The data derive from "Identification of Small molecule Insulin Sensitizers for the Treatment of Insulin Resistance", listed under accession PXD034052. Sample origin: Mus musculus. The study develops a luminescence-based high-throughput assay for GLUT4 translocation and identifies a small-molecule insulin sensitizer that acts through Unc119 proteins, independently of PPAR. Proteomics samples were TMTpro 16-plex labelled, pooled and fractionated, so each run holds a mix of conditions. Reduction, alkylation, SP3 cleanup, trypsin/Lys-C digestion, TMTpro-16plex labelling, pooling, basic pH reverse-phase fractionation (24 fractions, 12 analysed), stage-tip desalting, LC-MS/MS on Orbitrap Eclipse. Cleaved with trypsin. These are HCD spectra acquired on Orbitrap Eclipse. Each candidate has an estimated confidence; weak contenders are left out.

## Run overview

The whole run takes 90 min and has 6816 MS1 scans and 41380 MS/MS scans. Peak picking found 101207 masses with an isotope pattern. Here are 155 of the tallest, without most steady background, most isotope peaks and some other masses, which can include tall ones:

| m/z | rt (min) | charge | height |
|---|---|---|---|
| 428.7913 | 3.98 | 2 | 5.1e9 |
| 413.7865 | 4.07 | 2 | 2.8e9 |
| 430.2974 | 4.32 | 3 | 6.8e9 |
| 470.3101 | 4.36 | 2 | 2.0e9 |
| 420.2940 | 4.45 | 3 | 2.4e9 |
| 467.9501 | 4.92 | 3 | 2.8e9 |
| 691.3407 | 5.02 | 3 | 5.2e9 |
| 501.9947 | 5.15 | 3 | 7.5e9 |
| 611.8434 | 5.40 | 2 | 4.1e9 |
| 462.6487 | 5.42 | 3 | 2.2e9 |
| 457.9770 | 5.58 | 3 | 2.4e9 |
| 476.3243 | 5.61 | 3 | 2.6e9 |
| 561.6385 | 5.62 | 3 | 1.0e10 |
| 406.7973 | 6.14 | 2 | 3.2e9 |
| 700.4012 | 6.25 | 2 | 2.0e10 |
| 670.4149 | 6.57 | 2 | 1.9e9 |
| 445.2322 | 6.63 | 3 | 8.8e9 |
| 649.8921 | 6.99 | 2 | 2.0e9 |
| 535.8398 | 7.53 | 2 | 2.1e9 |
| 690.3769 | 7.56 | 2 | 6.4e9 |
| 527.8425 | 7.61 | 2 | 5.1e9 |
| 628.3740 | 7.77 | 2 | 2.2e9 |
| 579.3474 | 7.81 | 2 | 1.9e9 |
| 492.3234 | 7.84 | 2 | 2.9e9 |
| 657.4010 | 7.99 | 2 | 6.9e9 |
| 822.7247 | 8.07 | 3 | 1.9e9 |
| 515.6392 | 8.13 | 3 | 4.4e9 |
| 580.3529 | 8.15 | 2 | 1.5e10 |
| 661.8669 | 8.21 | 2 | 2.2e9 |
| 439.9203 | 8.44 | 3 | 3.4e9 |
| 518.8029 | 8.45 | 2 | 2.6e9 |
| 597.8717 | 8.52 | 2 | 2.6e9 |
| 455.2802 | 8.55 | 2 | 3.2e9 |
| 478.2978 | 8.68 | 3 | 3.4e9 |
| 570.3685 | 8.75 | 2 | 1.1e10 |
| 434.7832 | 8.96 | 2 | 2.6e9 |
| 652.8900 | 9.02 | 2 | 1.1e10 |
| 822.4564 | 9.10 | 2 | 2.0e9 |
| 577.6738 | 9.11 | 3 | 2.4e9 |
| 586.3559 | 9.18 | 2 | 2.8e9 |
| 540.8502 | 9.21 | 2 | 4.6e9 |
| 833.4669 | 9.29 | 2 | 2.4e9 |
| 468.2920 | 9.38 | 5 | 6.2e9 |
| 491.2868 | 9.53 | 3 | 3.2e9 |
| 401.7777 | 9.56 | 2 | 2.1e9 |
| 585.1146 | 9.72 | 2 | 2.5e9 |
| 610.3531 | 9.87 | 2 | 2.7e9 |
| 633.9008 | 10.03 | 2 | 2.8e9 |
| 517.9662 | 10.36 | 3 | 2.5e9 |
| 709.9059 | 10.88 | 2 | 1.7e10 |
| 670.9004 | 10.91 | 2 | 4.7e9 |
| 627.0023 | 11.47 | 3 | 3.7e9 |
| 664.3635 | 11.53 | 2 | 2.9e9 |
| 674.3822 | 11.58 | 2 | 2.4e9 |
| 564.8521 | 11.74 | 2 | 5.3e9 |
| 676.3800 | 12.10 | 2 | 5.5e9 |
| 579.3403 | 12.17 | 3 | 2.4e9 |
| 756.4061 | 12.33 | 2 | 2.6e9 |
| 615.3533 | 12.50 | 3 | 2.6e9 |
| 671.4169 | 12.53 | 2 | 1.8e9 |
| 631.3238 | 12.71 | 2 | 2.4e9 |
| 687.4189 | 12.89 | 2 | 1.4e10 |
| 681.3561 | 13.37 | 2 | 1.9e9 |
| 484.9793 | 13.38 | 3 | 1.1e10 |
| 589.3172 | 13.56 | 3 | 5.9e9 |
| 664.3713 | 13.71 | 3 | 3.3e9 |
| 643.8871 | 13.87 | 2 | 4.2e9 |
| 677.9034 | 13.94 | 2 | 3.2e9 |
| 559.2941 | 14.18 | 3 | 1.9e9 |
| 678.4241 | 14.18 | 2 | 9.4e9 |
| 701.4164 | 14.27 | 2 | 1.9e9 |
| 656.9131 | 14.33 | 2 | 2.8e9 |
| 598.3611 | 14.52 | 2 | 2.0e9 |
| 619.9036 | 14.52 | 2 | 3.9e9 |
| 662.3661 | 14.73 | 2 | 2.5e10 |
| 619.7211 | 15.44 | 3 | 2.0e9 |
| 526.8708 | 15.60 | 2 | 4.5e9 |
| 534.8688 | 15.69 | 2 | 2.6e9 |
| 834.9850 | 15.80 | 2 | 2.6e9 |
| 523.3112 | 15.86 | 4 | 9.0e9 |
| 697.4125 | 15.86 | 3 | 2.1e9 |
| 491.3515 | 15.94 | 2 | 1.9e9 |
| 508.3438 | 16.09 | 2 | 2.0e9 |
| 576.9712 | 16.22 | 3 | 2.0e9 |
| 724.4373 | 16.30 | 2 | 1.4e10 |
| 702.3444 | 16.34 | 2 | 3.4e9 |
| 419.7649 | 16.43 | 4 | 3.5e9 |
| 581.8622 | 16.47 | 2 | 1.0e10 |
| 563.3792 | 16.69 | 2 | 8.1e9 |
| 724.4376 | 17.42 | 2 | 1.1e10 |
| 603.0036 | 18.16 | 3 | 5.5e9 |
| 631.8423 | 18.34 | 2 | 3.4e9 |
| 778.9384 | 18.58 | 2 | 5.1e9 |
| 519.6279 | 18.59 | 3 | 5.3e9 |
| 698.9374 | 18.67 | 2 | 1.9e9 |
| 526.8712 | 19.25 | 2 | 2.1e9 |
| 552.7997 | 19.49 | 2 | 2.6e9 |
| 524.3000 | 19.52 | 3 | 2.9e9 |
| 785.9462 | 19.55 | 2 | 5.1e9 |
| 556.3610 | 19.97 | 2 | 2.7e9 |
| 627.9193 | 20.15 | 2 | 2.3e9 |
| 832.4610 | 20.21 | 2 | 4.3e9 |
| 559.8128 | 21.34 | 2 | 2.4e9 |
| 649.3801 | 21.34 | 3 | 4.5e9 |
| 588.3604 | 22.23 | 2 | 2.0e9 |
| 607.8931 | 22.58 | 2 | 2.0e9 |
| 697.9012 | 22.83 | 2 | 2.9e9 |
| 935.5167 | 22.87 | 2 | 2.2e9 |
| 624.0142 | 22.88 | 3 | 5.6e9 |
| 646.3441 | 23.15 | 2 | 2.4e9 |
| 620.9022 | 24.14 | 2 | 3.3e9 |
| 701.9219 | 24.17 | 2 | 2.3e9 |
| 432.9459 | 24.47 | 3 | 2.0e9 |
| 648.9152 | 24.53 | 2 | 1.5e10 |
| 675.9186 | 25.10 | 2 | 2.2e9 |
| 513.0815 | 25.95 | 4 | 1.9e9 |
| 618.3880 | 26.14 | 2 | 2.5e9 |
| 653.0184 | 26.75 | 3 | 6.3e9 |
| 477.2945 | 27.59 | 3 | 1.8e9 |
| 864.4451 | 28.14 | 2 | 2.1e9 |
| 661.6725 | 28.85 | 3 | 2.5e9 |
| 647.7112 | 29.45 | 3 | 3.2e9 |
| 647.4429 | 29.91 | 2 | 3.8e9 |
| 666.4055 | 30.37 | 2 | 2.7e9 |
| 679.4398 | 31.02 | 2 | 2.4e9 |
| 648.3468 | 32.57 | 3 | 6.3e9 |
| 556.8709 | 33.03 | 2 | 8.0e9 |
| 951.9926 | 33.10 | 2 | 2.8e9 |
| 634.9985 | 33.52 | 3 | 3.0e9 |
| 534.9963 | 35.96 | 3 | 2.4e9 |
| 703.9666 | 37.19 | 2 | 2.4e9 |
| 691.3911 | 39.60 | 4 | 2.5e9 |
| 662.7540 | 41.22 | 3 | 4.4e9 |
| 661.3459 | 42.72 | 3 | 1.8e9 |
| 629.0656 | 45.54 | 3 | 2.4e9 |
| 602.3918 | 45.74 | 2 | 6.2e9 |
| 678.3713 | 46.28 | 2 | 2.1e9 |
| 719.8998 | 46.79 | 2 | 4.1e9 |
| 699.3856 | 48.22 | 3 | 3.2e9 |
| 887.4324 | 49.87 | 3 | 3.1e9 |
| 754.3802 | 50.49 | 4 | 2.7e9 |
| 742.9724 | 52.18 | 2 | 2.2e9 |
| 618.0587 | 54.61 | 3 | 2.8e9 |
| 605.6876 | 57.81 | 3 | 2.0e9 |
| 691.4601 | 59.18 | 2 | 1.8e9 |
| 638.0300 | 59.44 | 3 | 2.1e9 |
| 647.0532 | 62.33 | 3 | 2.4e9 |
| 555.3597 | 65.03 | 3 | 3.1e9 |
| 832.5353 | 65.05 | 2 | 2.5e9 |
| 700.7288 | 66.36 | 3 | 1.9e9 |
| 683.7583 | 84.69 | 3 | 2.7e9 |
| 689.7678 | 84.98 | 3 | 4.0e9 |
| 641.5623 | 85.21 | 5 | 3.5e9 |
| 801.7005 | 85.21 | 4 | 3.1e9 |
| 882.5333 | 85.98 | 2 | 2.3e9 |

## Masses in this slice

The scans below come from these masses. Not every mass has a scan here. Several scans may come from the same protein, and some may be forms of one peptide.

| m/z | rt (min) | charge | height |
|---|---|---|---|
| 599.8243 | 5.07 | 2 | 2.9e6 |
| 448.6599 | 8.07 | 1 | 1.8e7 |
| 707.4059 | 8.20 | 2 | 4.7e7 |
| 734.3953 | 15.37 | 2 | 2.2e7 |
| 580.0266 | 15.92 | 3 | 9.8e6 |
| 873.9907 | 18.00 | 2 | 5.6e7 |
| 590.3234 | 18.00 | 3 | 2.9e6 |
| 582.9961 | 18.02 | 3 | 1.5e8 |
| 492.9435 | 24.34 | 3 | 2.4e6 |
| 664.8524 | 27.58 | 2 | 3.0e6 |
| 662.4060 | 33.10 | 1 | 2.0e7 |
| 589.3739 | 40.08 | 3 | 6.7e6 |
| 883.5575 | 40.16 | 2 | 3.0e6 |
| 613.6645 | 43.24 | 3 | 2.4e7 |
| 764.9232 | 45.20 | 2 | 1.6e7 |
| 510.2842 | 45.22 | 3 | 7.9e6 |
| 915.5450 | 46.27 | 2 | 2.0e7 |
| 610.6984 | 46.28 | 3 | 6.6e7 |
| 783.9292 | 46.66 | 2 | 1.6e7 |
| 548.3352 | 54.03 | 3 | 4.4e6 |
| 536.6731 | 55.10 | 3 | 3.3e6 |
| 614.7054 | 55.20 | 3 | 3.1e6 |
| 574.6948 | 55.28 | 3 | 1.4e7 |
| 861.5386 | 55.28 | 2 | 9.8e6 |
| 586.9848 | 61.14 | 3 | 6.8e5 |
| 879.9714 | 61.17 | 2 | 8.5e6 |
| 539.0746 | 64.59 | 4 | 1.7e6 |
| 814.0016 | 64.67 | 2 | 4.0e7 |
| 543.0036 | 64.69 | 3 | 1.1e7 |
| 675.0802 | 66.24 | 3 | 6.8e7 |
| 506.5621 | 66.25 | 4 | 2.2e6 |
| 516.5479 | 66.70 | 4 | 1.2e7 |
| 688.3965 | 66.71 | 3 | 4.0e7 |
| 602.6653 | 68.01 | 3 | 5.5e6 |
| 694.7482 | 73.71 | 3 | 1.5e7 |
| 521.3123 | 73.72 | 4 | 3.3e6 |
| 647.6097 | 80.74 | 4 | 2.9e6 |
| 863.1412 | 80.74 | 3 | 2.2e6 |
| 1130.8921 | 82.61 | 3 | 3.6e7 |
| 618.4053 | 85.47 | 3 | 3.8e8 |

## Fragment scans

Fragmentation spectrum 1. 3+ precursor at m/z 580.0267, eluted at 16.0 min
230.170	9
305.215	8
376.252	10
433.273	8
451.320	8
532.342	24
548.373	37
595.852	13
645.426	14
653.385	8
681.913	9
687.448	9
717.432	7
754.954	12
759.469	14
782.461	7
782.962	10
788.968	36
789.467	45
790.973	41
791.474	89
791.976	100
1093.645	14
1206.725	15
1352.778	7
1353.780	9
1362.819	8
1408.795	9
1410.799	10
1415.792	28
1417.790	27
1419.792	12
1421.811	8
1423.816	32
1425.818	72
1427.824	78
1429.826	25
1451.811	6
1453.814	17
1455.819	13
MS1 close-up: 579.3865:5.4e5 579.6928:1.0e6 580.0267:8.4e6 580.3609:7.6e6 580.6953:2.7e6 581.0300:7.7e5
Interpretation: [+304.2071]-AGVINFQRPK[+304.2071] (99%)
From: 26S proteasome non-ATPase regulatory subunit 12 (Psmd12, Q9D8W5)
Marked peaks: 548.37 [y2]; 532.34 [b3]; 1206.73 [y7]; 759.47 [b5]; 1093.65 [y6]; 645.43 [b4]; 595.85 [b8++]; 376.25 [b1]; 681.91 [y9++]; 687.45 [y3-NH3]; 1362.82 [y9]; 433.27 [b2]; 451.32 [y1]; 305.22 [tag ion]

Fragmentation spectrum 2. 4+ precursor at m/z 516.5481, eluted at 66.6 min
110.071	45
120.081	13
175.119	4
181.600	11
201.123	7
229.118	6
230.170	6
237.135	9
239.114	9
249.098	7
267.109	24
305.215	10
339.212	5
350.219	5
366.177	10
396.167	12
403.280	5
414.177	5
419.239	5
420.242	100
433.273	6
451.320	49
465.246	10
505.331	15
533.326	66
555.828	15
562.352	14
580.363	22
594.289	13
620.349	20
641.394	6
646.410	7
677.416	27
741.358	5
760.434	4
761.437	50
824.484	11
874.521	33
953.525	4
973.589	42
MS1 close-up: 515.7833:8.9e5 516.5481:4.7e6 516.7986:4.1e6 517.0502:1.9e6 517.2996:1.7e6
Interpretation: [+304.2071]-DILDLVHEFPEK[+304.2071] (99%)
From: Oxidoreductase NAD-binding domain-containing protein 1 (Oxnad1, Q8VE38)
Marked peaks: 420.24 [b1]; 533.33 [b2]; 761.44 [b4]; 451.32 [y1]; 110.07 [H immonium]; 973.59 [b6]; 874.52 [b5]; 677.42 [y3]; 267.11 [int HE]; 580.36 [y2]; 620.35 [b8++]; 555.83 [b7++]; 505.33 [a2]; 562.35 [y2-H2O]; 120.08 [F immonium]; 396.17 [int HEF-H2O]; 824.48 [y4]; 465.25 [int DLVH]; 305.22 [tag ion]; 366.18 [int VHE]; 237.14 [int VH]; 239.11 [int HE-CO]; 249.10 [int HE-H2O]; 646.41 [b3]; 201.12 [int LD-CO]; 229.12 [int LD]; 339.21 [y3++]; 414.18 [int HEF]; 350.22 [int LVH]; 953.53 [y5]

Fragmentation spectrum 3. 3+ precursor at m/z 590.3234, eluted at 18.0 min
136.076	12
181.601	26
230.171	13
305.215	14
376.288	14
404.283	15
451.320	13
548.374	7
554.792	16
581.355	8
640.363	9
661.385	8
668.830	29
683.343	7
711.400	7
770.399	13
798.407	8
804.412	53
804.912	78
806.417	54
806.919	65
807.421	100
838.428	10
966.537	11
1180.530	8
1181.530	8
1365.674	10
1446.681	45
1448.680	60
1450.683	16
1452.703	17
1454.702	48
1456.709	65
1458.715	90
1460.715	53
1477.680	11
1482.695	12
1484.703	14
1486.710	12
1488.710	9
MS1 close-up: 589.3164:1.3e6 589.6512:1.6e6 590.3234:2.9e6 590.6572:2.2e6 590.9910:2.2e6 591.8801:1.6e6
Interpretation: no peptide assigned

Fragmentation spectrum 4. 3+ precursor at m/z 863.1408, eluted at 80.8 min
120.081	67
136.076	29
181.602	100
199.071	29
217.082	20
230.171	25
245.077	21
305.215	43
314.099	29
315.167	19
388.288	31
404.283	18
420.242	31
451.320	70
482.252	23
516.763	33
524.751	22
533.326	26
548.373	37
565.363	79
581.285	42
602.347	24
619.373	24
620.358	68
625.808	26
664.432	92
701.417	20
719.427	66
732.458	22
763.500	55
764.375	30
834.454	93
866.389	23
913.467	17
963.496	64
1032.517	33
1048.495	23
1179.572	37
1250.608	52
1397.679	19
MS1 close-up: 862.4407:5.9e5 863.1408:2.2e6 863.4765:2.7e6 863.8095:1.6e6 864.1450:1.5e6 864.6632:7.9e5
Interpretation: [+304.2071]-DLSVDESEAFLSNLVVNK[+304.2071] (99%)
From: 26S proteasome non-ATPase regulatory subunit 12 (Psmd12, Q9D8W5)
Marked peaks: 834.45 [b5]; 664.43 [y3]; 565.36 [y2]; 451.32 [y1]; 620.36 [b3]; 120.08 [F immonium]; 719.43 [b4]; 963.50 [b6]; 763.50 [y4]; 1250.61 [b9]; 305.22 [tag ion]; 1179.57 [b8]; 1032.52 [b7-H2O]; 420.24 [b1]; 199.07 [int ES-H2O]; 533.33 [b2]; 602.35 [b3-H2O]; 245.08 [int DE]; 701.42 [b4-H2O]; 217.08 [int ES]; 315.17 [int LSN]; 1397.68 [b10]

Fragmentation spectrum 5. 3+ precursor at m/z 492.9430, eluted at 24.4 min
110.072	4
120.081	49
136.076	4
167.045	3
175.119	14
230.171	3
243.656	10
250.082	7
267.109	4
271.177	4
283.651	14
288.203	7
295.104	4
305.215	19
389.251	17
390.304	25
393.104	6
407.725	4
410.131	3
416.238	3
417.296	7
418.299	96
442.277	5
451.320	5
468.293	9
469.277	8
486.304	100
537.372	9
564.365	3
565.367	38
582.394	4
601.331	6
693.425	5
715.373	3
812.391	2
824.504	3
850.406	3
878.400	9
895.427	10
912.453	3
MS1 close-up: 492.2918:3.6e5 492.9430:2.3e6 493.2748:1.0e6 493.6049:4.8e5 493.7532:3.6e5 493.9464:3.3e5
Interpretation: [+304.2071]-LFQS[-18.0106]NDPTLR (90%)
From: Coatomer subunit gamma-1 (Copg1, Q9QZE5)
Marked peaks: 486.30 [y4]; 418.30 [b1]; 120.08 [F immonium]; 565.37 [b2]; 390.30 [a1]; 305.22 [tag ion]; 389.25 [y3]; 175.12 [y1]; 895.43 [y8-NH3]; 243.66 [y4++]; 468.29 [y4-H2O]; 537.37 [a2]; 469.28 [y4-NH3]; 288.20 [y2]; 601.33 [y5]; 693.43 [b3]; 271.18 [y2-NH3]; 912.45 [y8]; 715.37 [y6]

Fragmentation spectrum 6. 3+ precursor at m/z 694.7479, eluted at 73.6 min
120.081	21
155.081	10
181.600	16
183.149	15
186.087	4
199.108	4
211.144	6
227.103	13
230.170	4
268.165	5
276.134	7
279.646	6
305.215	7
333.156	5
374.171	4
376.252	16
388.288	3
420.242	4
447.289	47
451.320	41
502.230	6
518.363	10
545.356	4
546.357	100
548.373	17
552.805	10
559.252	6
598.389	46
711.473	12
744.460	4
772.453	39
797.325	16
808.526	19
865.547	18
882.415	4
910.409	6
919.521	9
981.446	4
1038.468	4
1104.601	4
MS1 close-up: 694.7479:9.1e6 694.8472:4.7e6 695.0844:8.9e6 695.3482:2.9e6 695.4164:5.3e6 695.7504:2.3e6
Interpretation: [+304.2071]-AAVPEFQGLGPLFK[+304.2071] (99%)
From: Coatomer subunit gamma-1 (Copg1, Q9QZE5)
Marked peaks: 546.36 [b3]; 447.29 [b2]; 598.39 [y2]; 451.32 [y1]; 772.45 [b5]; 120.08 [F immonium]; 808.53 [y4]; 865.55 [y5]; 376.25 [b1]; 183.15 [int PL-CO]; 227.10 [int PE]; 711.47 [y3]; 155.08 [int GP]; 518.36 [a3]; 919.52 [b6]; 276.13 [int FQ]; 305.22 [tag ion]; 502.23 [int PEFQ]; 211.14 [int PL]; 559.25 [int PEFQG]; 268.17 [int AVP]; 333.16 [int FQG]; 199.11 [int PE-CO]; 1104.60 [b8]; 744.46 [a5]; 374.17 [int PEF]; 186.09 [int QG]

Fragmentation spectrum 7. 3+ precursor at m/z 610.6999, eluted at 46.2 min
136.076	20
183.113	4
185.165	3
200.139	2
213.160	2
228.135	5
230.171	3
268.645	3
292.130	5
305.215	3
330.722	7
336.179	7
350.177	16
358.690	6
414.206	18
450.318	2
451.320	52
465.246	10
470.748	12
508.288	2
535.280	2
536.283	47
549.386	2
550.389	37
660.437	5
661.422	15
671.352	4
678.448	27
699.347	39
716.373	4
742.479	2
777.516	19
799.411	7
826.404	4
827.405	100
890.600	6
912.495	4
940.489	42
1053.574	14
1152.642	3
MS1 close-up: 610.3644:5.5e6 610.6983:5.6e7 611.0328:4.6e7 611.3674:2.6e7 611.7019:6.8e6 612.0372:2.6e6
Interpretation: [+304.2071]-C[+57.0215]AYQILVQVK[+304.2071] (99%)
From: Serine/threonine-protein phosphatase 5 (Ppp5c, Q60676)
Marked peaks: 827.41 [b4]; 451.32 [y1]; 536.28 [b2]; 940.49 [b5]; 699.35 [b3]; 550.39 [y2]; 678.45 [y3]; 136.08 [Y immonium]; 777.52 [y4]; 661.42 [y3-NH3]; 1053.57 [b6]; 465.25 [b1]; 799.41 [a4]; 890.60 [y5]; 660.44 [y3-H2O]; 228.14 [int VQ]; 292.13 [int YQ]; 671.35 [a3]; 912.50 [a5]; 185.17 [int LV-CO]; 1152.64 [b7]; 305.22 [tag ion]; 508.29 [a2]; 200.14 [int VQ-CO]; 213.16 [int LV]

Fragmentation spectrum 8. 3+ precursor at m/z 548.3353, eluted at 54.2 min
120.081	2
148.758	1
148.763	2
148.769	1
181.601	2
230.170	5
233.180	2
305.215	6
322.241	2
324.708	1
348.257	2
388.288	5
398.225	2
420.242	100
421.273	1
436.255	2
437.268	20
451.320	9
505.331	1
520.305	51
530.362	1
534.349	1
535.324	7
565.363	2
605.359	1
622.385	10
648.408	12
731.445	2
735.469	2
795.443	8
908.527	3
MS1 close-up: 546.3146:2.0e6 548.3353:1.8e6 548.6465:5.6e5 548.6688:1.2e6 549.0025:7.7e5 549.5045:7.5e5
Interpretation: [+304.2071]-MVIM[+15.9949]LIGNK[+304.2071] (99%)
From: Ras-related protein Rab-2A (Rab2a, P53994) (or a close relative)
Marked peaks: 648.41 [b3]; 622.39 [y3]; 451.32 [y1]; 795.44 [b4]; 535.32 [b2]; 305.22 [tag ion]; 908.53 [b5]; 436.26 [b1]; 565.36 [y2]; 731.45 [b4-CH4SO]; 735.47 [y4]; 605.36 [y3-NH3]

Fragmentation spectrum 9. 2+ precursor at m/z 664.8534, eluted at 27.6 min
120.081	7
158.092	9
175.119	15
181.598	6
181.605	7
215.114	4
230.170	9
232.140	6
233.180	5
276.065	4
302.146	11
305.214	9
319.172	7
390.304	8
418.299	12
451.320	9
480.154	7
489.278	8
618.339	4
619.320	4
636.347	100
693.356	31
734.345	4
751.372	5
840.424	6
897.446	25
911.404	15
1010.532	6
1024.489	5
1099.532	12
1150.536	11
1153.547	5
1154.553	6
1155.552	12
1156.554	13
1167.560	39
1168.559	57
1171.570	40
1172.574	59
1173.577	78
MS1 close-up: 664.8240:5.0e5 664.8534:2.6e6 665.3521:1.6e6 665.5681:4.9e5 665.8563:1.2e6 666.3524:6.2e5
Interpretation: [+304.2071]-LC[+57.0215]DFGISGR (99%)
From: Dual specificity mitogen-activated protein kinase kinase 7 (Map2k7, Q8CE90)
Marked peaks: 636.35 [y6]; 693.36 [b3]; 897.45 [b5]; 175.12 [y1]; 911.40 [y8]; 418.30 [b1]; 302.15 [y3-NH3]; 305.21 [tag ion]; 158.09 [y1-NH3]; 489.28 [y5]; 390.30 [a1]; 480.15 [int C[+57.0215]DFG]; 120.08 [F immonium]; 319.17 [y3]; 1010.53 [b6]; 232.14 [y2]; 840.42 [b4]; 751.37 [y7]; 619.32 [y6-NH3]; 215.11 [y2-NH3]; 618.34 [y6-H2O]; 276.07 [int C[+57.0215]D]; 734.35 [y7-NH3]

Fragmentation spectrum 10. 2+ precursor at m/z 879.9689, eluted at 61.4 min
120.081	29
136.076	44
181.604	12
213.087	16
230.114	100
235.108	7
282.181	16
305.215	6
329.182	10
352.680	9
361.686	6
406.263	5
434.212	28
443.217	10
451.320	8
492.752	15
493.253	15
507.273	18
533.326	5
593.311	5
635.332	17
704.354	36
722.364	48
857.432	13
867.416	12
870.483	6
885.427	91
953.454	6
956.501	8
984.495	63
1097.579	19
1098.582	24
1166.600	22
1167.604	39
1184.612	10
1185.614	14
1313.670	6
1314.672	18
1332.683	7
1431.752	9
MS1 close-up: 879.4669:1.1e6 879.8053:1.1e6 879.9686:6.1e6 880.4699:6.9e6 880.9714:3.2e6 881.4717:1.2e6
Interpretation: [+304.2071]-SDQSYVISFVVPN (99%)
From: Long-chain-fatty-acid--CoA ligase 4 (Acsl4, Q9QUJ7)
Marked peaks: 230.11 [y2]; 885.43 [b5]; 984.50 [b6]; 722.36 [b4]; 136.08 [Y immonium]; 704.35 [b4-H2O]; 120.08 [F immonium]; 1098.58 [b7 iso1]; 1166.60 [b8-H2O]; 1097.58 [b7]; 507.27 [b2]; 635.33 [b3]; 213.09 [y2-NH3]; 1185.61 [b8 iso1]; 857.43 [a5]; 867.42 [b5-H2O]; 1184.61 [b8]; 329.18 [y3]; 956.50 [a6]; 235.11 [int SF]; 305.22 [tag ion]; 1313.67 [b9-H2O]

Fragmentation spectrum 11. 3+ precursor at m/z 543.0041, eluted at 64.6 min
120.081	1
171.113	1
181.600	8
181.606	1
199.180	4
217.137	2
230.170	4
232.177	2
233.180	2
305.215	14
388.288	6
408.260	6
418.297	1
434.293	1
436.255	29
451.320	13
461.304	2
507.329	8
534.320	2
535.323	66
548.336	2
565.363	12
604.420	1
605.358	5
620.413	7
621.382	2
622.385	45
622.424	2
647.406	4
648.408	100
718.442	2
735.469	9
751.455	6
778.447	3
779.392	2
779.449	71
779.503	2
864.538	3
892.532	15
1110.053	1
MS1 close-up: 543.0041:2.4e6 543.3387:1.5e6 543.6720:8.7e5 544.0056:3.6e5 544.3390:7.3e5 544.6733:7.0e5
Compared with scan 8, the neutral mass is about 15.99 Da lighter. Shared peaks include scan 8's b1, b2, b3, y1, y2, y3 and y4. Shifted by that mass: that scan's b4 to 779.45, b5 to 892.53.
Interpretation: [+304.2071]-MVIMLIGNK[+304.2071] (99%)
From: Ras-related protein Rab-2A (Rab2a, P53994) (or a close relative)
Marked peaks: 648.41 [b3]; 779.45 [b4]; 535.32 [b2]; 622.39 [y3]; 436.26 [b1]; 892.53 [b5]; 305.22 [tag ion]; 451.32 [y1]; 565.36 [y2]; 735.47 [y4]; 507.33 [a2]; 620.41 [a3]; 751.46 [a4]; 408.26 [a1]; 605.36 [y3-NH3]; 864.54 [a5]; 548.34 [y2-NH3]; 718.44 [y4-NH3]; 171.11 [int IG]; 434.29 [y1-NH3]

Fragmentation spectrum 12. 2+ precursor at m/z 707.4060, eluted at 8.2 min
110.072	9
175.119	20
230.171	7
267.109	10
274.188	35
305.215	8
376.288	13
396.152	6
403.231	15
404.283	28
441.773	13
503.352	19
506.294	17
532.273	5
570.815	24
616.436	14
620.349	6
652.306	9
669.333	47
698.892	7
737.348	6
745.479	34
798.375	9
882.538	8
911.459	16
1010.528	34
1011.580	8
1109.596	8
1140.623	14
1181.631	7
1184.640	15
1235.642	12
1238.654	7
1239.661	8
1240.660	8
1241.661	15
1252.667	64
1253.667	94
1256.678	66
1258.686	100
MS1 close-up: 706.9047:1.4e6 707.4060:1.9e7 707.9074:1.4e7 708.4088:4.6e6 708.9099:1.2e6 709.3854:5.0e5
Interpretation: [+304.2071]-VVLEHEEVR (99%)
From: Coatomer subunit gamma-1 (Copg1, Q9QZE5)
Marked peaks: 669.33 [y5]; 274.19 [y2]; 745.48 [b4]; 1010.53 [y8]; 404.28 [b1]; 570.82 [b7++]; 175.12 [y1]; 503.35 [b2]; 506.29 [b6++]; 911.46 [y7]; 403.23 [y3]; 1140.62 [b7]; 616.44 [b3]; 441.77 [b5++]; 376.29 [a1]; 267.11 [int EH]; 110.07 [H immonium]; 652.31 [y5-NH3]; 798.38 [y6]; 1011.58 [b6]; 305.22 [tag ion]; 882.54 [b5]; 698.89 [parent-NH3++]; 620.35 [b8++]; 396.15 [int EHE]; 532.27 [y4]

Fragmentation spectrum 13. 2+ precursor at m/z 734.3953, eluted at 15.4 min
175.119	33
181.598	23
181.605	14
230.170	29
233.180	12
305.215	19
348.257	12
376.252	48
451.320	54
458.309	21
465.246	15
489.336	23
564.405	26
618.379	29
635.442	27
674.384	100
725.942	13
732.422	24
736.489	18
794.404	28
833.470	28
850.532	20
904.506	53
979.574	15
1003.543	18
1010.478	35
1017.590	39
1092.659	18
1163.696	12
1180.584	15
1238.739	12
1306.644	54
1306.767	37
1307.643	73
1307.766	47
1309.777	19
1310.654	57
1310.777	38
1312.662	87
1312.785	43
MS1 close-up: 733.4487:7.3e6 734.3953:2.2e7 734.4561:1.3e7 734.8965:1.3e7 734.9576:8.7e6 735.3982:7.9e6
Interpretation: [+304.2071]-C[+57.0215]TLDSEVALR (99%)
From: Oxidoreductase NAD-binding domain-containing protein 1 (Oxnad1, Q8VE38)
Marked peaks: 674.38 [y6]; 1010.48 [b6]; 175.12 [y1]; 794.40 [b4]; 458.31 [y4]; 305.22 [tag ion]; 1003.54 [y9]; 1180.58 [b8]; 465.25 [b1]

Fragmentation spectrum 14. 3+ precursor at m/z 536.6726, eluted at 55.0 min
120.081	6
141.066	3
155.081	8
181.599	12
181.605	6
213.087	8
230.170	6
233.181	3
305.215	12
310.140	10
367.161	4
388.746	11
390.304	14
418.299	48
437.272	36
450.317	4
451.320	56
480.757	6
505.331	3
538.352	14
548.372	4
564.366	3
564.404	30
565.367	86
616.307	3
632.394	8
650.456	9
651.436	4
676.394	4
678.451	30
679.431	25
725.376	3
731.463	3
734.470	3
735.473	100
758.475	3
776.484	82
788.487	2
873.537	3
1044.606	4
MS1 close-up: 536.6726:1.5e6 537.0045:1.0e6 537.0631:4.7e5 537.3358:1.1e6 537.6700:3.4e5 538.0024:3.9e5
Interpretation: [+304.2071]-IFIGPPDIK[+304.2071] (99%)
From: Mitochondrial inner membrane m-AAA protease component AFG3L2 (Afg3l2, Q8JZQ2)
Marked peaks: 735.47 [b4]; 565.37 [b2]; 776.48 [y4]; 451.32 [y1]; 418.30 [b1]; 437.27 [y5++]; 678.45 [b3]; 564.40 [y2]; 679.43 [y3]; 390.30 [a1]; 305.22 [tag ion]; 388.75 [y4++]; 310.14 [int PPD]; 650.46 [a3]; 155.08 [int GP]; 213.09 [int PD]; 120.08 [F immonium]; 367.16 [int GPPD]; 1044.61 [b7]; 873.54 [y5]; 758.48 [y4-H2O]

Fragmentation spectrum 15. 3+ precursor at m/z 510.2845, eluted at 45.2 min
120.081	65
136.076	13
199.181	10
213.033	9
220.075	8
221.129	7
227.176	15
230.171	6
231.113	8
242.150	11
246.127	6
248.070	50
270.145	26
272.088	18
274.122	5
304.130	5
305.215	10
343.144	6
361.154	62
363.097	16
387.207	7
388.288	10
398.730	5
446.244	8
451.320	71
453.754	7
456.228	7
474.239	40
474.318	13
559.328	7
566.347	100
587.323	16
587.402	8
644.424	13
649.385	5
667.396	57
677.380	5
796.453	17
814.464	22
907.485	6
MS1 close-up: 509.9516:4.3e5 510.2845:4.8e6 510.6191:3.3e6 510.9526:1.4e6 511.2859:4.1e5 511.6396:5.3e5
Interpretation: SC[+57.0215]LLLQFTDK[+304.2071] (99%)
From: Ras-related protein Rab-2A (Rab2a, P53994) (or a close relative)
Marked peaks: 566.35 [y2]; 451.32 [y1]; 120.08 [F immonium]; 361.15 [b3]; 667.40 [y3]; 248.07 [b2]; 474.24 [b4]; 814.46 [y4]; 796.45 [y4-H2O]; 587.32 [b5]; 227.18 [int LL]; 242.15 [int LQ]; 305.22 [tag ion]; 199.18 [int LL-CO]; 220.08 [a2]; 446.24 [a4]; 559.33 [a5]; 387.21 [int C[+57.0215]LL]; 456.23 [b4-H2O]; 343.14 [b3-H2O]; 246.13 [int C[+57.0215]L-CO]; 649.39 [y3-H2O]; 274.12 [int C[+57.0215]L]; 398.73 [y4-H2O++]

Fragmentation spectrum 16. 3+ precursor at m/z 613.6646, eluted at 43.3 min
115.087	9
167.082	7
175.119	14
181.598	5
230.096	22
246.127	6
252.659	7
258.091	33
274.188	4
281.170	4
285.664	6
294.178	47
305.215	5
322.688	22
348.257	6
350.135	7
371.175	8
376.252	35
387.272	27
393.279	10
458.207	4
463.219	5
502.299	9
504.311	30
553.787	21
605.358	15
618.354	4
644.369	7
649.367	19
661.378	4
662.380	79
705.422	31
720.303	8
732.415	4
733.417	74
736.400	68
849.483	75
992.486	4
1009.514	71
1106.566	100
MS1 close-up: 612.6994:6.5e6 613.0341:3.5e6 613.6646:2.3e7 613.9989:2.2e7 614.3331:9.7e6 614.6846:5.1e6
Interpretation: [+304.2071]-AQTGAPC[+57.0215]LSFDIVR (99%)
From: Glutamate-rich WD repeat-containing protein 1 (Grwd1, Q810D6)
Marked peaks: 1106.57 [y9]; 662.38 [b4]; 849.48 [y7]; 733.42 [b5]; 1009.51 [y8]; 736.40 [y6]; 376.25 [b1]; 258.09 [int PC[+57.0215]]; 705.42 [a5]; 504.31 [b2]; 387.27 [y3]; 230.10 [int PC[+57.0215]-CO]; 553.79 [y9++]; 649.37 [y5]; 605.36 [b3]; 175.12 [y1]; 502.30 [y4]; 720.30 [int PC[+57.0215]LSFD]; 371.18 [int PC[+57.0215]L]; 350.14 [int SFD]; 644.37 [b4-H2O]; 348.26 [a1]; 305.22 [tag ion]; 463.22 [int LSFD]; 992.49 [y8-NH3]; 274.19 [y2]; 458.21 [int PC[+57.0215]LS]

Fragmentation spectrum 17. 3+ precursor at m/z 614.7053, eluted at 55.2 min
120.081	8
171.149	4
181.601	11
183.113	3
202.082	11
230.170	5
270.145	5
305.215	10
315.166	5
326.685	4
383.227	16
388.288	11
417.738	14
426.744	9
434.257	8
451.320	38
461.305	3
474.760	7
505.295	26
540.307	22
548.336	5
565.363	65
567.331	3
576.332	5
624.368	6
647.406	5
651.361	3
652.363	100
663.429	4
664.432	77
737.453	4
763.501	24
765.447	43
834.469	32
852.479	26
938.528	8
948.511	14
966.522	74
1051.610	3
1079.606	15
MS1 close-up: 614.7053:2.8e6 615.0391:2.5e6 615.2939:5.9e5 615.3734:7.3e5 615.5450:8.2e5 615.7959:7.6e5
Compared with scan 4, the neutral mass is about 745.31 Da lighter. Recurring here: scan 4's y1, y2, y3 and y4. Shifted by that mass: that scan's b8 to 434.26 (b1 here), b9 to 505.30 (b2 here), b10 to 652.36 (b3 here).
Interpretation: [+304.2071]-EAFLSNLVVNK[+304.2071] (99%)
From: 26S proteasome non-ATPase regulatory subunit 12 (Psmd12, Q9D8W5)
Marked peaks: 652.36 [b3]; 664.43 [y3]; 966.52 [b6]; 565.36 [y2]; 765.45 [b4]; 451.32 [y1]; 834.47 [b5-H2O]; 852.48 [b5]; 505.30 [b2]; 763.50 [y4]; 1079.61 [b7]; 948.51 [b6-H2O]; 202.08 [int SN]; 305.22 [tag ion]; 120.08 [F immonium]; 938.53 [a6]; 434.26 [b1]; 624.37 [a3]; 548.34 [y2-NH3]; 315.17 [int LSN]; 647.41 [y3-NH3]; 737.45 [a4]; 1051.61 [a7]

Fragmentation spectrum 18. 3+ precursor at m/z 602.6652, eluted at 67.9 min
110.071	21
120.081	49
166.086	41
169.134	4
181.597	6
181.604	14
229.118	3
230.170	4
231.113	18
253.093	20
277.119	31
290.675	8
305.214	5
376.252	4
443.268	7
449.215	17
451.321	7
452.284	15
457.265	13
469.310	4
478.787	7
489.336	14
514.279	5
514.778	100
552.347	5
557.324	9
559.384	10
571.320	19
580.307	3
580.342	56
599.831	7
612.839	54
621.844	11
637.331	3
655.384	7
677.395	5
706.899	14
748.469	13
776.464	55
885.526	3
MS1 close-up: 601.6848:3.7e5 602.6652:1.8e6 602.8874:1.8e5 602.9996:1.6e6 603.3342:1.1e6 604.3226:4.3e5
Interpretation: [+304.2071]-FQPVHDLTIGVEF (99%)
From: Ras-related protein Rab-2A (Rab2a, P53994) (or a close relative)
Marked peaks: 514.78 [b6++]; 580.34 [b2]; 776.46 [b4]; 612.84 [b8-H2O++]; 120.08 [F immonium]; 166.09 [y1]; 277.12 [y2-H2O]; 110.07 [H immonium]; 253.09 [int HD]; 571.32 [b7++]; 449.22 [int PVHD]; 452.28 [b1]; 706.90 [b10++]; 457.27 [b5++]; 748.47 [a4]; 621.84 [b8++]; 677.40 [b3]; 305.21 [tag ion]; 552.35 [a2]; 229.12 [int DL]

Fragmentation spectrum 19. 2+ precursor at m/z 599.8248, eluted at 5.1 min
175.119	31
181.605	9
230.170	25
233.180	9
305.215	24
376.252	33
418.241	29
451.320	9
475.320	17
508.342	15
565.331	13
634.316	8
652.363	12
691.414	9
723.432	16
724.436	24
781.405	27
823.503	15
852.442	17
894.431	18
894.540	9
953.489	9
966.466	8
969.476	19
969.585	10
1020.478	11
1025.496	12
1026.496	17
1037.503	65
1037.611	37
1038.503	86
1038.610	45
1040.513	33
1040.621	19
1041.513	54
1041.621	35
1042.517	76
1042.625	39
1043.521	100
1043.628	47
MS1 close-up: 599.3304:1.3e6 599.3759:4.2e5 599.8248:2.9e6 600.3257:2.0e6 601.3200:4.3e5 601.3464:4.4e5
Interpretation: [+304.2071]-PYSEATAR (90%)
From: Mitochondrial inner membrane m-AAA protease component AFG3L2 (Afg3l2, Q8JZQ2)
Marked peaks: 175.12 [y1]; 418.24 [y4]; 781.41 [b4]; 305.22 [tag ion]; 852.44 [b5]; 565.33 [b2]; 652.36 [b3]; 953.49 [b6]; 634.32 [y6]

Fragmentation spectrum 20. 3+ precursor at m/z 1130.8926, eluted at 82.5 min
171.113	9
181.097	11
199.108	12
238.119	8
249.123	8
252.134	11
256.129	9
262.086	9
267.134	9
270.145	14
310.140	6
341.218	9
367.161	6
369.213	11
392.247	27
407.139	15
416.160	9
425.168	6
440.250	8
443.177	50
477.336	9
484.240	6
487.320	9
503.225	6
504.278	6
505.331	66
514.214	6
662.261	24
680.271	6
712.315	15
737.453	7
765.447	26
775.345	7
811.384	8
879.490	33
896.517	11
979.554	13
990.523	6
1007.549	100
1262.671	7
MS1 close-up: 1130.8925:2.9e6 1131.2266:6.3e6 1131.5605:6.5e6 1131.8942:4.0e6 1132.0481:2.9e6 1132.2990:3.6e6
Interpretation: [+304.2071]-SLPYNQPGTC[+57.0215]YTLVALPTEDPTAVAC[+57.0215]TF (90%)
From: Coatomer subunit gamma-1 (Copg1, Q9QZE5)
Marked peaks: 1007.55 [b6]; 505.33 [b2]; 443.18 [int PTED]; 879.49 [b5]; 392.25 [b1]; 765.45 [b4]; 270.15 [int PTA]; 979.55 [a6]; 199.11 [int PT]; 181.10 [int PT-H2O]; 252.13 [int PTA-H2O]; 369.21 [int PTAV]; 477.34 [a2]; 267.13 [y2]; 416.16 [int PGTC[+57.0215]]; 487.32 [b2-H2O]; 256.13 [int PGT]; 262.09 [int TC[+57.0215]]; 171.11 [int VA]; 249.12 [y2-H2O]; 238.12 [int PGT-H2O]; 440.25 [int PTAVA]; 737.45 [a4]; 1262.67 [b9]; 680.27 [int PGTC[+57.0215]YT]; 503.23 [int PYNQ]; 990.52 [b6-NH3]

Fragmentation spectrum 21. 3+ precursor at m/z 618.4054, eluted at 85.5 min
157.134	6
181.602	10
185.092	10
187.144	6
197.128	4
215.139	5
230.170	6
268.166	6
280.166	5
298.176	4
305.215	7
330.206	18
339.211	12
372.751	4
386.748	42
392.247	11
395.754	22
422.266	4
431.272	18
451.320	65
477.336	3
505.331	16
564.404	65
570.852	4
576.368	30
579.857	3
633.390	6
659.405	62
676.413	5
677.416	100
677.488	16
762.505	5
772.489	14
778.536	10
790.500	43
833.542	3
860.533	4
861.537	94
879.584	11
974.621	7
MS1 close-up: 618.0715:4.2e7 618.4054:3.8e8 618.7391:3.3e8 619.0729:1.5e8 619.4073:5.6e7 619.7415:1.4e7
Interpretation: [+304.2071]-SIATLAITTLLK[+304.2071] (99%)
From: Coatomer subunit gamma-1 (Copg1, Q9QZE5) (or a close relative)
Marked peaks: 677.42 [b4]; 861.54 [b6]; 564.40 [y2]; 451.32 [y1]; 659.41 [b4-H2O]; 790.50 [b5]; 576.37 [b3]; 505.33 [b2]; 677.49 [y3]; 772.49 [b5-H2O]; 879.58 [y5]; 392.25 [b1]; 778.54 [y4]; 305.22 [tag ion]; 974.62 [b7]; 187.14 [int TL-CO]; 215.14 [int TL]; 762.51 [a5]; 197.13 [int TL-H2O]; 833.54 [a6]; 477.34 [a2]

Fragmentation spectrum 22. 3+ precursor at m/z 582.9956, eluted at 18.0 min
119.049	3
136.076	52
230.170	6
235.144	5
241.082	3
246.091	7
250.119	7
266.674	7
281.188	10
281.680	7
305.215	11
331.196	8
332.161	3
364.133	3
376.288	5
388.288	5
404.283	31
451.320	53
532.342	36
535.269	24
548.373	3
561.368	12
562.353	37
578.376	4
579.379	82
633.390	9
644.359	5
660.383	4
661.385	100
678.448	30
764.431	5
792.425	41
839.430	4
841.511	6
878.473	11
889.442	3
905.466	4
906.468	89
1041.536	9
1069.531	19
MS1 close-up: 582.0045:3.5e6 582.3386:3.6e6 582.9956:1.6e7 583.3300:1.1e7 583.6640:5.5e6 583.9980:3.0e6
Interpretation: [+304.2071]-VQEMNYVQK[+304.2071] (99%)
From: Long-chain-fatty-acid--CoA ligase 4 (Acsl4, Q9QUJ7)
Marked peaks: 661.39 [b3]; 906.47 [b5]; 579.38 [y2]; 451.32 [y1]; 136.08 [Y immonium]; 792.43 [b4]; 562.35 [y2-NH3]; 532.34 [b2]; 404.28 [b1]; 678.45 [y3]; 1069.53 [b6]; 561.37 [y2-H2O]; 305.22 [tag ion]; 878.47 [a5]; 633.39 [a3]; 1041.54 [a6]; 246.09 [int MN]; 281.68 [y2-NH3++]; 841.51 [y4]; 376.29 [a1]; 764.43 [a4]; 644.36 [b3-NH3]; 889.44 [b5-NH3]

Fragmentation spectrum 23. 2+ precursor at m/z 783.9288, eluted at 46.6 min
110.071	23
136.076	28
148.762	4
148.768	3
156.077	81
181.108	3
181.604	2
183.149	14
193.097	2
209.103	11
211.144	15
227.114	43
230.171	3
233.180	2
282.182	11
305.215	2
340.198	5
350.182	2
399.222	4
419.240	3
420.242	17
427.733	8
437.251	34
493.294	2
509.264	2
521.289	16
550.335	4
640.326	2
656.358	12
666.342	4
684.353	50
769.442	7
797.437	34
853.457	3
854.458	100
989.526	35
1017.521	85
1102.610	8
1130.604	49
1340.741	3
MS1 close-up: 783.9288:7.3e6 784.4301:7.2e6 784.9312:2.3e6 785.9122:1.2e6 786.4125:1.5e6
Interpretation: [+304.2071]-DTYIGYLPLAH (99%)
From: Long-chain-fatty-acid--CoA ligase 4 (Acsl4, Q9QUJ7)
Marked peaks: 854.46 [b5]; 1017.52 [b6]; 156.08 [y1]; 684.35 [b3]; 1130.60 [b7]; 227.11 [y2]; 989.53 [a6]; 797.44 [b4]; 437.25 [y4]; 136.08 [Y immonium]; 110.07 [H immonium]; 420.24 [b1]; 521.29 [b2]; 211.14 [int LP]; 183.15 [int LP-CO]; 656.36 [a3]; 282.18 [int PLA]; 209.10 [y2-H2O]; 1102.61 [a7]; 769.44 [a4]; 340.20 [y3]; 666.34 [b3-H2O]; 550.34 [y5]; 419.24 [y4-H2O]; 1340.74 [b9]; 493.29 [a2]; 305.22 [tag ion]

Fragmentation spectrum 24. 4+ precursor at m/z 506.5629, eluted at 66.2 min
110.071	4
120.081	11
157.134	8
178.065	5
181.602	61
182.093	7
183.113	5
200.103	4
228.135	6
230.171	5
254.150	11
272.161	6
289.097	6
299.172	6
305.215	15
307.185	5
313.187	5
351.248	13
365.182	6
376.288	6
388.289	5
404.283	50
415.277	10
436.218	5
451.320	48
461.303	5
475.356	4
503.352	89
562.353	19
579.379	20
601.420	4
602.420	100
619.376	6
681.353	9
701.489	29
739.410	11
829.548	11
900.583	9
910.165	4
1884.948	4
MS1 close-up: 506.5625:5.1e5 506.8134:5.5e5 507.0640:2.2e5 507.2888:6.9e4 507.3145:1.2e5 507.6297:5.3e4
Interpretation: [+304.2071]-VVVVQAISALC[+57.0215]QK[+304.2071] (99%)
From: Coatomer subunit gamma-1 (Copg1, Q9QZE5)
Marked peaks: 602.42 [b3]; 503.35 [b2]; 404.28 [b1]; 451.32 [y1]; 701.49 [b4]; 579.38 [y2]; 562.35 [y2-NH3]; 305.22 [tag ion]; 254.15 [int AIS-H2O]; 739.41 [y3]; 829.55 [b5]; 900.58 [b6]; 376.29 [a1]; 228.14 [int VQ]; 272.16 [int AIS]; 299.17 [int VQA]; 289.10 [int C[+57.0215]Q]; 313.19 [int QAI]; 200.10 [int QA]; 475.36 [a2]

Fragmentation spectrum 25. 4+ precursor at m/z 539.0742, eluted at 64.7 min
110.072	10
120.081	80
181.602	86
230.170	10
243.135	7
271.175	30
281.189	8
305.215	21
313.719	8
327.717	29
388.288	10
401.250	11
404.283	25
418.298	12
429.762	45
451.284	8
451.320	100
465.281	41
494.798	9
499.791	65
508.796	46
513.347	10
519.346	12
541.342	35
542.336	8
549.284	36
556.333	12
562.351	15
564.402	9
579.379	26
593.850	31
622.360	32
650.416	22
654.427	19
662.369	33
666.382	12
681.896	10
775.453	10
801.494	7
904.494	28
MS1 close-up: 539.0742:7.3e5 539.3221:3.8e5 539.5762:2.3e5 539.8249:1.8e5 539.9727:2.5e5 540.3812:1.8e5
Interpretation: [+304.2071]-VHLFGASLGGFLAQK[+304.2071] (99%)
From: Maspardin (Spg21, Q9CQC8)
Marked peaks: 451.32 [y1]; 120.08 [F immonium]; 499.79 [b7-H2O++]; 508.80 [b7++]; 429.76 [b5++]; 465.28 [b6++]; 541.34 [b2]; 622.36 [b10++]; 593.85 [b9++]; 271.18 [b2++]; 327.72 [b3++]; 579.38 [y2]; 404.28 [b1]; 650.42 [y3]; 305.22 [tag ion]; 654.43 [b3]; 562.35 [y2-NH3]; 556.33 [b8-H2O++]; 401.25 [b4++]; 110.07 [H immonium]; 513.35 [a2]; 801.49 [b4]

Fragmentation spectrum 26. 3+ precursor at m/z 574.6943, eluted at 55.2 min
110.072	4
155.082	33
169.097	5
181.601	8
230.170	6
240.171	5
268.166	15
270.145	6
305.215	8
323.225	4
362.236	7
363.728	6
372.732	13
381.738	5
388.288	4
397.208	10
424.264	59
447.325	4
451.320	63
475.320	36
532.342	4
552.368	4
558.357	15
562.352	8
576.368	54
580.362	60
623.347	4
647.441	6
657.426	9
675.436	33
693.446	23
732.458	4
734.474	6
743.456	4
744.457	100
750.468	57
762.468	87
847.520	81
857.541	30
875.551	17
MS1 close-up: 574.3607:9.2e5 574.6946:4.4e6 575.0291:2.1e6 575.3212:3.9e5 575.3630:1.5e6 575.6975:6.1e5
Interpretation: [+304.2071]-GLTVSIPGLEK[+304.2071] (99%)
From: Coatomer subunit gamma-1 (Copg1, Q9QZE5)
Marked peaks: 744.46 [b5-H2O]; 762.47 [b5]; 847.52 [y5]; 451.32 [y1]; 580.36 [y2]; 424.26 [y5++]; 750.47 [y4]; 576.37 [b3]; 475.32 [b2]; 155.08 [int PG]; 675.44 [b4]; 857.54 [b6-H2O]; 693.45 [y3]; 875.55 [b6]; 268.17 [int IPG]; 558.36 [b3-H2O]; 397.21 [int PGLE]; 657.43 [b4-H2O]; 305.22 [tag ion]; 562.35 [y2-H2O]; 362.24 [b1]; 647.44 [a4]; 734.47 [a5]; 732.46 [y4-H2O]; 447.33 [a2]

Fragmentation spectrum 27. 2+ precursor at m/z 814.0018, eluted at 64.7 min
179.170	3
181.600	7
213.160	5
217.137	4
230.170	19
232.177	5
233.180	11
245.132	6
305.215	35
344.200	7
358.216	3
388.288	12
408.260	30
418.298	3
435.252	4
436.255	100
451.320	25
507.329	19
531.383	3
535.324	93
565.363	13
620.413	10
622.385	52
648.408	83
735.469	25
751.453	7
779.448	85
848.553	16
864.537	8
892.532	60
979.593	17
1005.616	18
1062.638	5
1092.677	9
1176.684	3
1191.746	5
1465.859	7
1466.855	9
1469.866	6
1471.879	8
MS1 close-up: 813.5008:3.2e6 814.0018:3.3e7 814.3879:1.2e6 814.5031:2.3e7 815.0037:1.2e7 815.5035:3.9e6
Same neutral mass as scan 11, in a different charge state and at about the same time. The peaks in common include scan 11's b2, b3, b4, b5, y1, y2, y3 and y4.
Interpretation: [+304.2071]-MVIMLIGNK[+304.2071] (99%)
From: Ras-related protein Rab-2A (Rab2a, P53994) (or a close relative)
Marked peaks: 436.26 [b1]; 535.32 [b2]; 779.45 [b4]; 648.41 [b3]; 892.53 [b5]; 622.39 [y3]; 305.22 [tag ion]; 408.26 [a1]; 451.32 [y1]; 735.47 [y4]; 507.33 [a2]; 1005.62 [b6]; 979.59 [y6]; 848.55 [y5]; 565.36 [y2]; 620.41 [a3]; 1092.68 [y7]; 864.54 [a5]; 751.45 [a4]; 344.20 [int VIM]; 245.13 [int IM]; 1062.64 [b7]; 213.16 [int VI]; 1191.75 [y8]; 217.14 [int IM-CO]; 1176.68 [b8]; 358.22 [int IML]

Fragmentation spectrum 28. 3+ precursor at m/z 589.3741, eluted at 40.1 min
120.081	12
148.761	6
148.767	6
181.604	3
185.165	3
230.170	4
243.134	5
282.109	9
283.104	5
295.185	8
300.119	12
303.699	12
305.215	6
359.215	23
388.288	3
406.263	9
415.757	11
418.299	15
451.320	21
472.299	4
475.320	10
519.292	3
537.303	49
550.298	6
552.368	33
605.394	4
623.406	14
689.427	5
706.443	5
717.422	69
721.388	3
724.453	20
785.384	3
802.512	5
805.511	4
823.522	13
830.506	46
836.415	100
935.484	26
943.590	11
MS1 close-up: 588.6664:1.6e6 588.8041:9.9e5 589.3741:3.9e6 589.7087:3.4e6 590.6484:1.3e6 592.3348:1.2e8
Interpretation: [+304.2071]-LGNQLIVTATK[+304.2071] (99%)
From: Family with sequence similarity 171, member A1 (Fam171a1, A2ATK9)
Marked peaks: 717.42 [b4]; 830.51 [b5]; 552.37 [y2]; 451.32 [y1]; 724.45 [y4]; 418.30 [b1]; 623.41 [y3]; 823.52 [y5]; 943.59 [b6]; 475.32 [b2]; 305.22 [tag ion]; 802.51 [a5]; 689.43 [a4]; 706.44 [y4-H2O]; 805.51 [y5-H2O]; 605.39 [y3-H2O]

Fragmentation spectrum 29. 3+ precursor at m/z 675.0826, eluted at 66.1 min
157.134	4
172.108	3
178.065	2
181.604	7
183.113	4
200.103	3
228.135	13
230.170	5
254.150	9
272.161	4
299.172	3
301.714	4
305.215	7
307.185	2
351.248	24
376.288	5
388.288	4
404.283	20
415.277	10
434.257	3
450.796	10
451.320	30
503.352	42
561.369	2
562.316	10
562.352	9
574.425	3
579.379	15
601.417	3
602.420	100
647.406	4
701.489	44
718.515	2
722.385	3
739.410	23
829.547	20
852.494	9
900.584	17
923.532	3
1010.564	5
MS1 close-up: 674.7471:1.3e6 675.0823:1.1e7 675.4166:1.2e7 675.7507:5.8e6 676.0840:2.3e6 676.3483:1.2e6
The same neutral mass as scan 24, in a different charge state and at about the same time. Recurring here: that scan's b2, b3, b4, b5, b6, y1, y2 and y3.
Interpretation: [+304.2071]-VVVVQAISALC[+57.0215]QK[+304.2071] (99%)
From: Coatomer subunit gamma-1 (Copg1, Q9QZE5)
Marked peaks: 602.42 [b3]; 701.49 [b4]; 503.35 [b2]; 451.32 [y1]; 739.41 [y3]; 829.55 [b5]; 404.28 [b1]; 900.58 [b6]; 579.38 [y2]; 228.14 [int VQ]; 254.15 [int AIS-H2O]; 562.35 [y2-NH3]; 852.49 [y4]; 305.22 [tag ion]; 1010.56 [y6]; 376.29 [a1]; 272.16 [int AIS]; 923.53 [y5]; 200.10 [int QA]; 172.11 [int QA-CO]; 722.39 [y3-NH3]; 299.17 [int VQA]; 574.43 [a3]; 561.37 [y2-H2O]

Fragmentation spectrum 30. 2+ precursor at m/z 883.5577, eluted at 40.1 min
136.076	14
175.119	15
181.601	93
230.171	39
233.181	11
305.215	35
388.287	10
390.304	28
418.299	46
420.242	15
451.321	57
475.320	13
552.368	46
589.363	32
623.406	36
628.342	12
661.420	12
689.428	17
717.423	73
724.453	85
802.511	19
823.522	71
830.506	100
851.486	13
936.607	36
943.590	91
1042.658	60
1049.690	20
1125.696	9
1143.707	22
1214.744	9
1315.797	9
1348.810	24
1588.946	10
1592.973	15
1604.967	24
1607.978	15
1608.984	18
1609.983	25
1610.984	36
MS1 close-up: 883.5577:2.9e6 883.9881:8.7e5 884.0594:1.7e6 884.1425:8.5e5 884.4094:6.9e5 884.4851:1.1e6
Same neutral mass as scan 28, in a different charge state and at about the same time. Shared peaks include scan 28's b4, b5, b6, y1, y2, y3, y4 and y5.
Interpretation: [+304.2071]-LGNQLIVTATK[+304.2071] (99%)
From: Family with sequence similarity 171, member A1 (Fam171a1, A2ATK9)
Marked peaks: 830.51 [b5]; 943.59 [b6]; 724.45 [y4]; 717.42 [b4]; 823.52 [y5]; 1042.66 [b7]; 451.32 [y1]; 418.30 [b1]; 552.37 [y2]; 623.41 [y3]; 936.61 [y6]; 305.22 [tag ion]; 589.36 [b3]; 390.30 [a1]; 1348.81 [y10]; 1143.71 [b8]; 1049.69 [y7]; 802.51 [a5]; 689.43 [a4]; 475.32 [b2]; 1125.70 [b8-H2O]; 1214.74 [b9]; 1315.80 [b10]

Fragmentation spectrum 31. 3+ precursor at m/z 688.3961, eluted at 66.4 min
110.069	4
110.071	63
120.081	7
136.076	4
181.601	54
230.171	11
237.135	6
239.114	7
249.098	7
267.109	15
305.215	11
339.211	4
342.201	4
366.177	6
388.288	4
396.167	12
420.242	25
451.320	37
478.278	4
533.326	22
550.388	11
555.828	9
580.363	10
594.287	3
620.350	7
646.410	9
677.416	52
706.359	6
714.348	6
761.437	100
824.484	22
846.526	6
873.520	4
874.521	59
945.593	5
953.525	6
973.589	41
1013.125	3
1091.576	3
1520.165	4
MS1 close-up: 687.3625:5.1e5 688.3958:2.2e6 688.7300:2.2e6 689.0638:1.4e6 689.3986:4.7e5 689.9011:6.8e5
The same neutral mass as scan 2, in a different charge state and at about the same time. Shared peaks include scan 2's b7++, b8++, y1, y2, y3, y3++, y4 and y5.
Interpretation: [+304.2071]-DILDLVHEFPEK[+304.2071] (99%)
From: Oxidoreductase NAD-binding domain-containing protein 1 (Oxnad1, Q8VE38)
Marked peaks: 761.44 [b4]; 110.07 [H immonium]; 874.52 [b5]; 677.42 [y3]; 973.59 [b6]; 451.32 [y1]; 420.24 [b1]; 533.33 [b2]; 824.48 [y4]; 267.11 [int HE]; 305.22 [tag ion]; 580.36 [y2]; 555.83 [b7++]; 646.41 [b3]; 120.08 [F immonium]; 620.35 [b8++]; 249.10 [int HE-H2O]; 239.11 [int HE-CO]; 366.18 [int VHE]; 953.53 [y5]; 237.14 [int VH]; 846.53 [a5]; 945.59 [a6]; 342.20 [int ILD]; 339.21 [y3++]

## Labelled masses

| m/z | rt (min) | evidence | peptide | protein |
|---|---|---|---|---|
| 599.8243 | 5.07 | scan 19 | [+304.2071]-PYSEATAR | Afg3l2 |
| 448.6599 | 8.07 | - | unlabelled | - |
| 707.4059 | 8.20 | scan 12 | [+304.2071]-VVLEHEEVR | Copg1 |
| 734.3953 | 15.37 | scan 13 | [+304.2071]-C[+57.0215]TLDSEVALR | Oxnad1 |
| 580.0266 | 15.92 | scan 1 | [+304.2071]-AGVINFQRPK[+304.2071] | Psmd12 |
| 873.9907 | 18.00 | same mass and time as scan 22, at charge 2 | [+304.2071]-VQEMNYVQK[+304.2071] | Acsl4 |
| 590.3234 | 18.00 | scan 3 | unlabelled | - |
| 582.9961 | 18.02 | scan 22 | [+304.2071]-VQEMNYVQK[+304.2071] | Acsl4 |
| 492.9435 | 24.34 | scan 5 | [+304.2071]-LFQS[-18.0106]NDPTLR | Copg1 |
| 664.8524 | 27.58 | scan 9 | [+304.2071]-LC[+57.0215]DFGISGR | Map2k7 |
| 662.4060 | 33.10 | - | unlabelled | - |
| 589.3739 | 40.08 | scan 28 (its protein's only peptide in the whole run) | [+304.2071]-LGNQLIVTATK[+304.2071] | Fam171a1 (rests on one peptide) |
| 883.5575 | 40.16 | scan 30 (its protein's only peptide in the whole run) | [+304.2071]-LGNQLIVTATK[+304.2071] | Fam171a1 (rests on one peptide) |
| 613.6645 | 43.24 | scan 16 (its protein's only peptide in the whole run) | [+304.2071]-AQTGAPC[+57.0215]LSFDIVR | Grwd1 (rests on one peptide) |
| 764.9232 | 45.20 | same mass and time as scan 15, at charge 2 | SC[+57.0215]LLLQFTDK[+304.2071] | Rab2a (or a close relative) |
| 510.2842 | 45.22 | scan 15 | SC[+57.0215]LLLQFTDK[+304.2071] | Rab2a (or a close relative) |
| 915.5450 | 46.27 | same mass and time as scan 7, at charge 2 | [+304.2071]-C[+57.0215]AYQILVQVK[+304.2071] | Ppp5c |
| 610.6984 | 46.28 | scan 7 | [+304.2071]-C[+57.0215]AYQILVQVK[+304.2071] | Ppp5c |
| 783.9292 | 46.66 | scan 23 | [+304.2071]-DTYIGYLPLAH | Acsl4 |
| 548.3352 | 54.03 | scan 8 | [+304.2071]-MVIM[+15.9949]LIGNK[+304.2071] | Rab2a (or a close relative) |
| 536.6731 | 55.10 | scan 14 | [+304.2071]-IFIGPPDIK[+304.2071] | Afg3l2 |
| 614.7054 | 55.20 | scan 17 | [+304.2071]-EAFLSNLVVNK[+304.2071] | Psmd12 |
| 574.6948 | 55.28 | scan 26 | [+304.2071]-GLTVSIPGLEK[+304.2071] | Copg1 |
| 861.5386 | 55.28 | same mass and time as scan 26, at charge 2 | [+304.2071]-GLTVSIPGLEK[+304.2071] | Copg1 |
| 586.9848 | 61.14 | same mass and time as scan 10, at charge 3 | [+304.2071]-SDQSYVISFVVPN | Acsl4 |
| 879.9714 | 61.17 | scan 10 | [+304.2071]-SDQSYVISFVVPN | Acsl4 |
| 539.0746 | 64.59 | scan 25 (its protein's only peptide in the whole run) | [+304.2071]-VHLFGASLGGFLAQK[+304.2071] | Spg21 (rests on one peptide) |
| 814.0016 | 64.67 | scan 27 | [+304.2071]-MVIMLIGNK[+304.2071] | Rab2a (or a close relative) |
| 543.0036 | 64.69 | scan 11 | [+304.2071]-MVIMLIGNK[+304.2071] | Rab2a (or a close relative) |
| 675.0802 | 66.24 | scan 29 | [+304.2071]-VVVVQAISALC[+57.0215]QK[+304.2071] | Copg1 |
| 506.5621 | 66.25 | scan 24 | [+304.2071]-VVVVQAISALC[+57.0215]QK[+304.2071] | Copg1 |
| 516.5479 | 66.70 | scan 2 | [+304.2071]-DILDLVHEFPEK[+304.2071] | Oxnad1 |
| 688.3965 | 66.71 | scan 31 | [+304.2071]-DILDLVHEFPEK[+304.2071] | Oxnad1 |
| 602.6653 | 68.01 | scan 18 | [+304.2071]-FQPVHDLTIGVEF | Rab2a (or a close relative) |
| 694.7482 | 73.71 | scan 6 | [+304.2071]-AAVPEFQGLGPLFK[+304.2071] | Copg1 |
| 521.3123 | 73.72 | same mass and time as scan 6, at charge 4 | [+304.2071]-AAVPEFQGLGPLFK[+304.2071] | Copg1 |
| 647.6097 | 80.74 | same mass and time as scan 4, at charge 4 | [+304.2071]-DLSVDESEAFLSNLVVNK[+304.2071] | Psmd12 |
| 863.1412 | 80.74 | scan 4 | [+304.2071]-DLSVDESEAFLSNLVVNK[+304.2071] | Psmd12 |
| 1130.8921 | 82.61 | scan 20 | [+304.2071]-SLPYNQPGTC[+57.0215]YTLVALPTEDPTAVAC[+57.0215]TF | Copg1 |
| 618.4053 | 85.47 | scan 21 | [+304.2071]-SIATLAITTLLK[+304.2071] | Copg1 (or a close relative) |

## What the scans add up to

- Scans 1, 4 and 17: 3 peptides of 26S proteasome non-ATPase regulatory subunit 12 (Psmd12, Q9D8W5). These scans cover residues 383-400 and 410-419 of its 456 residues.
- Scans 2, 13 and 31: 2 peptides of Oxidoreductase NAD-binding domain-containing protein 1 (Oxnad1, Q8VE38). These scans cover residues 144-153 and 226-237 of its 311 residues.
- Scans 5, 6, 12, 20, 21, 24, 26 and 29: 7 peptides of Coatomer subunit gamma-1 (Copg1, Q9QZE5). These scans cover residues 76-85, 339-350, 377-389, 480-488, 550-560, 618-631 and 697-724 of its 874 residues. 1 of the peptides could also come from a close relative.
- Scans 8, 11, 15, 18 and 27: 3 peptides of Ras-related protein Rab-2A (Rab2a, P53994). These scans cover residues 20-29, 31-43 and 112-120 of its 212 residues. Each could also come from a close relative.
- Scans 10, 22 and 23: 3 peptides of Long-chain-fatty-acid--CoA ligase 4 (Acsl4, Q9QUJ7). These scans cover residues 313-323, 389-397 and 607-619 of its 711 residues.
- Scans 14 and 19: 2 peptides of Mitochondrial inner membrane m-AAA protease component AFG3L2 (Afg3l2, Q8JZQ2). These scans cover residues 472-480 and 687-694 of its 802 residues.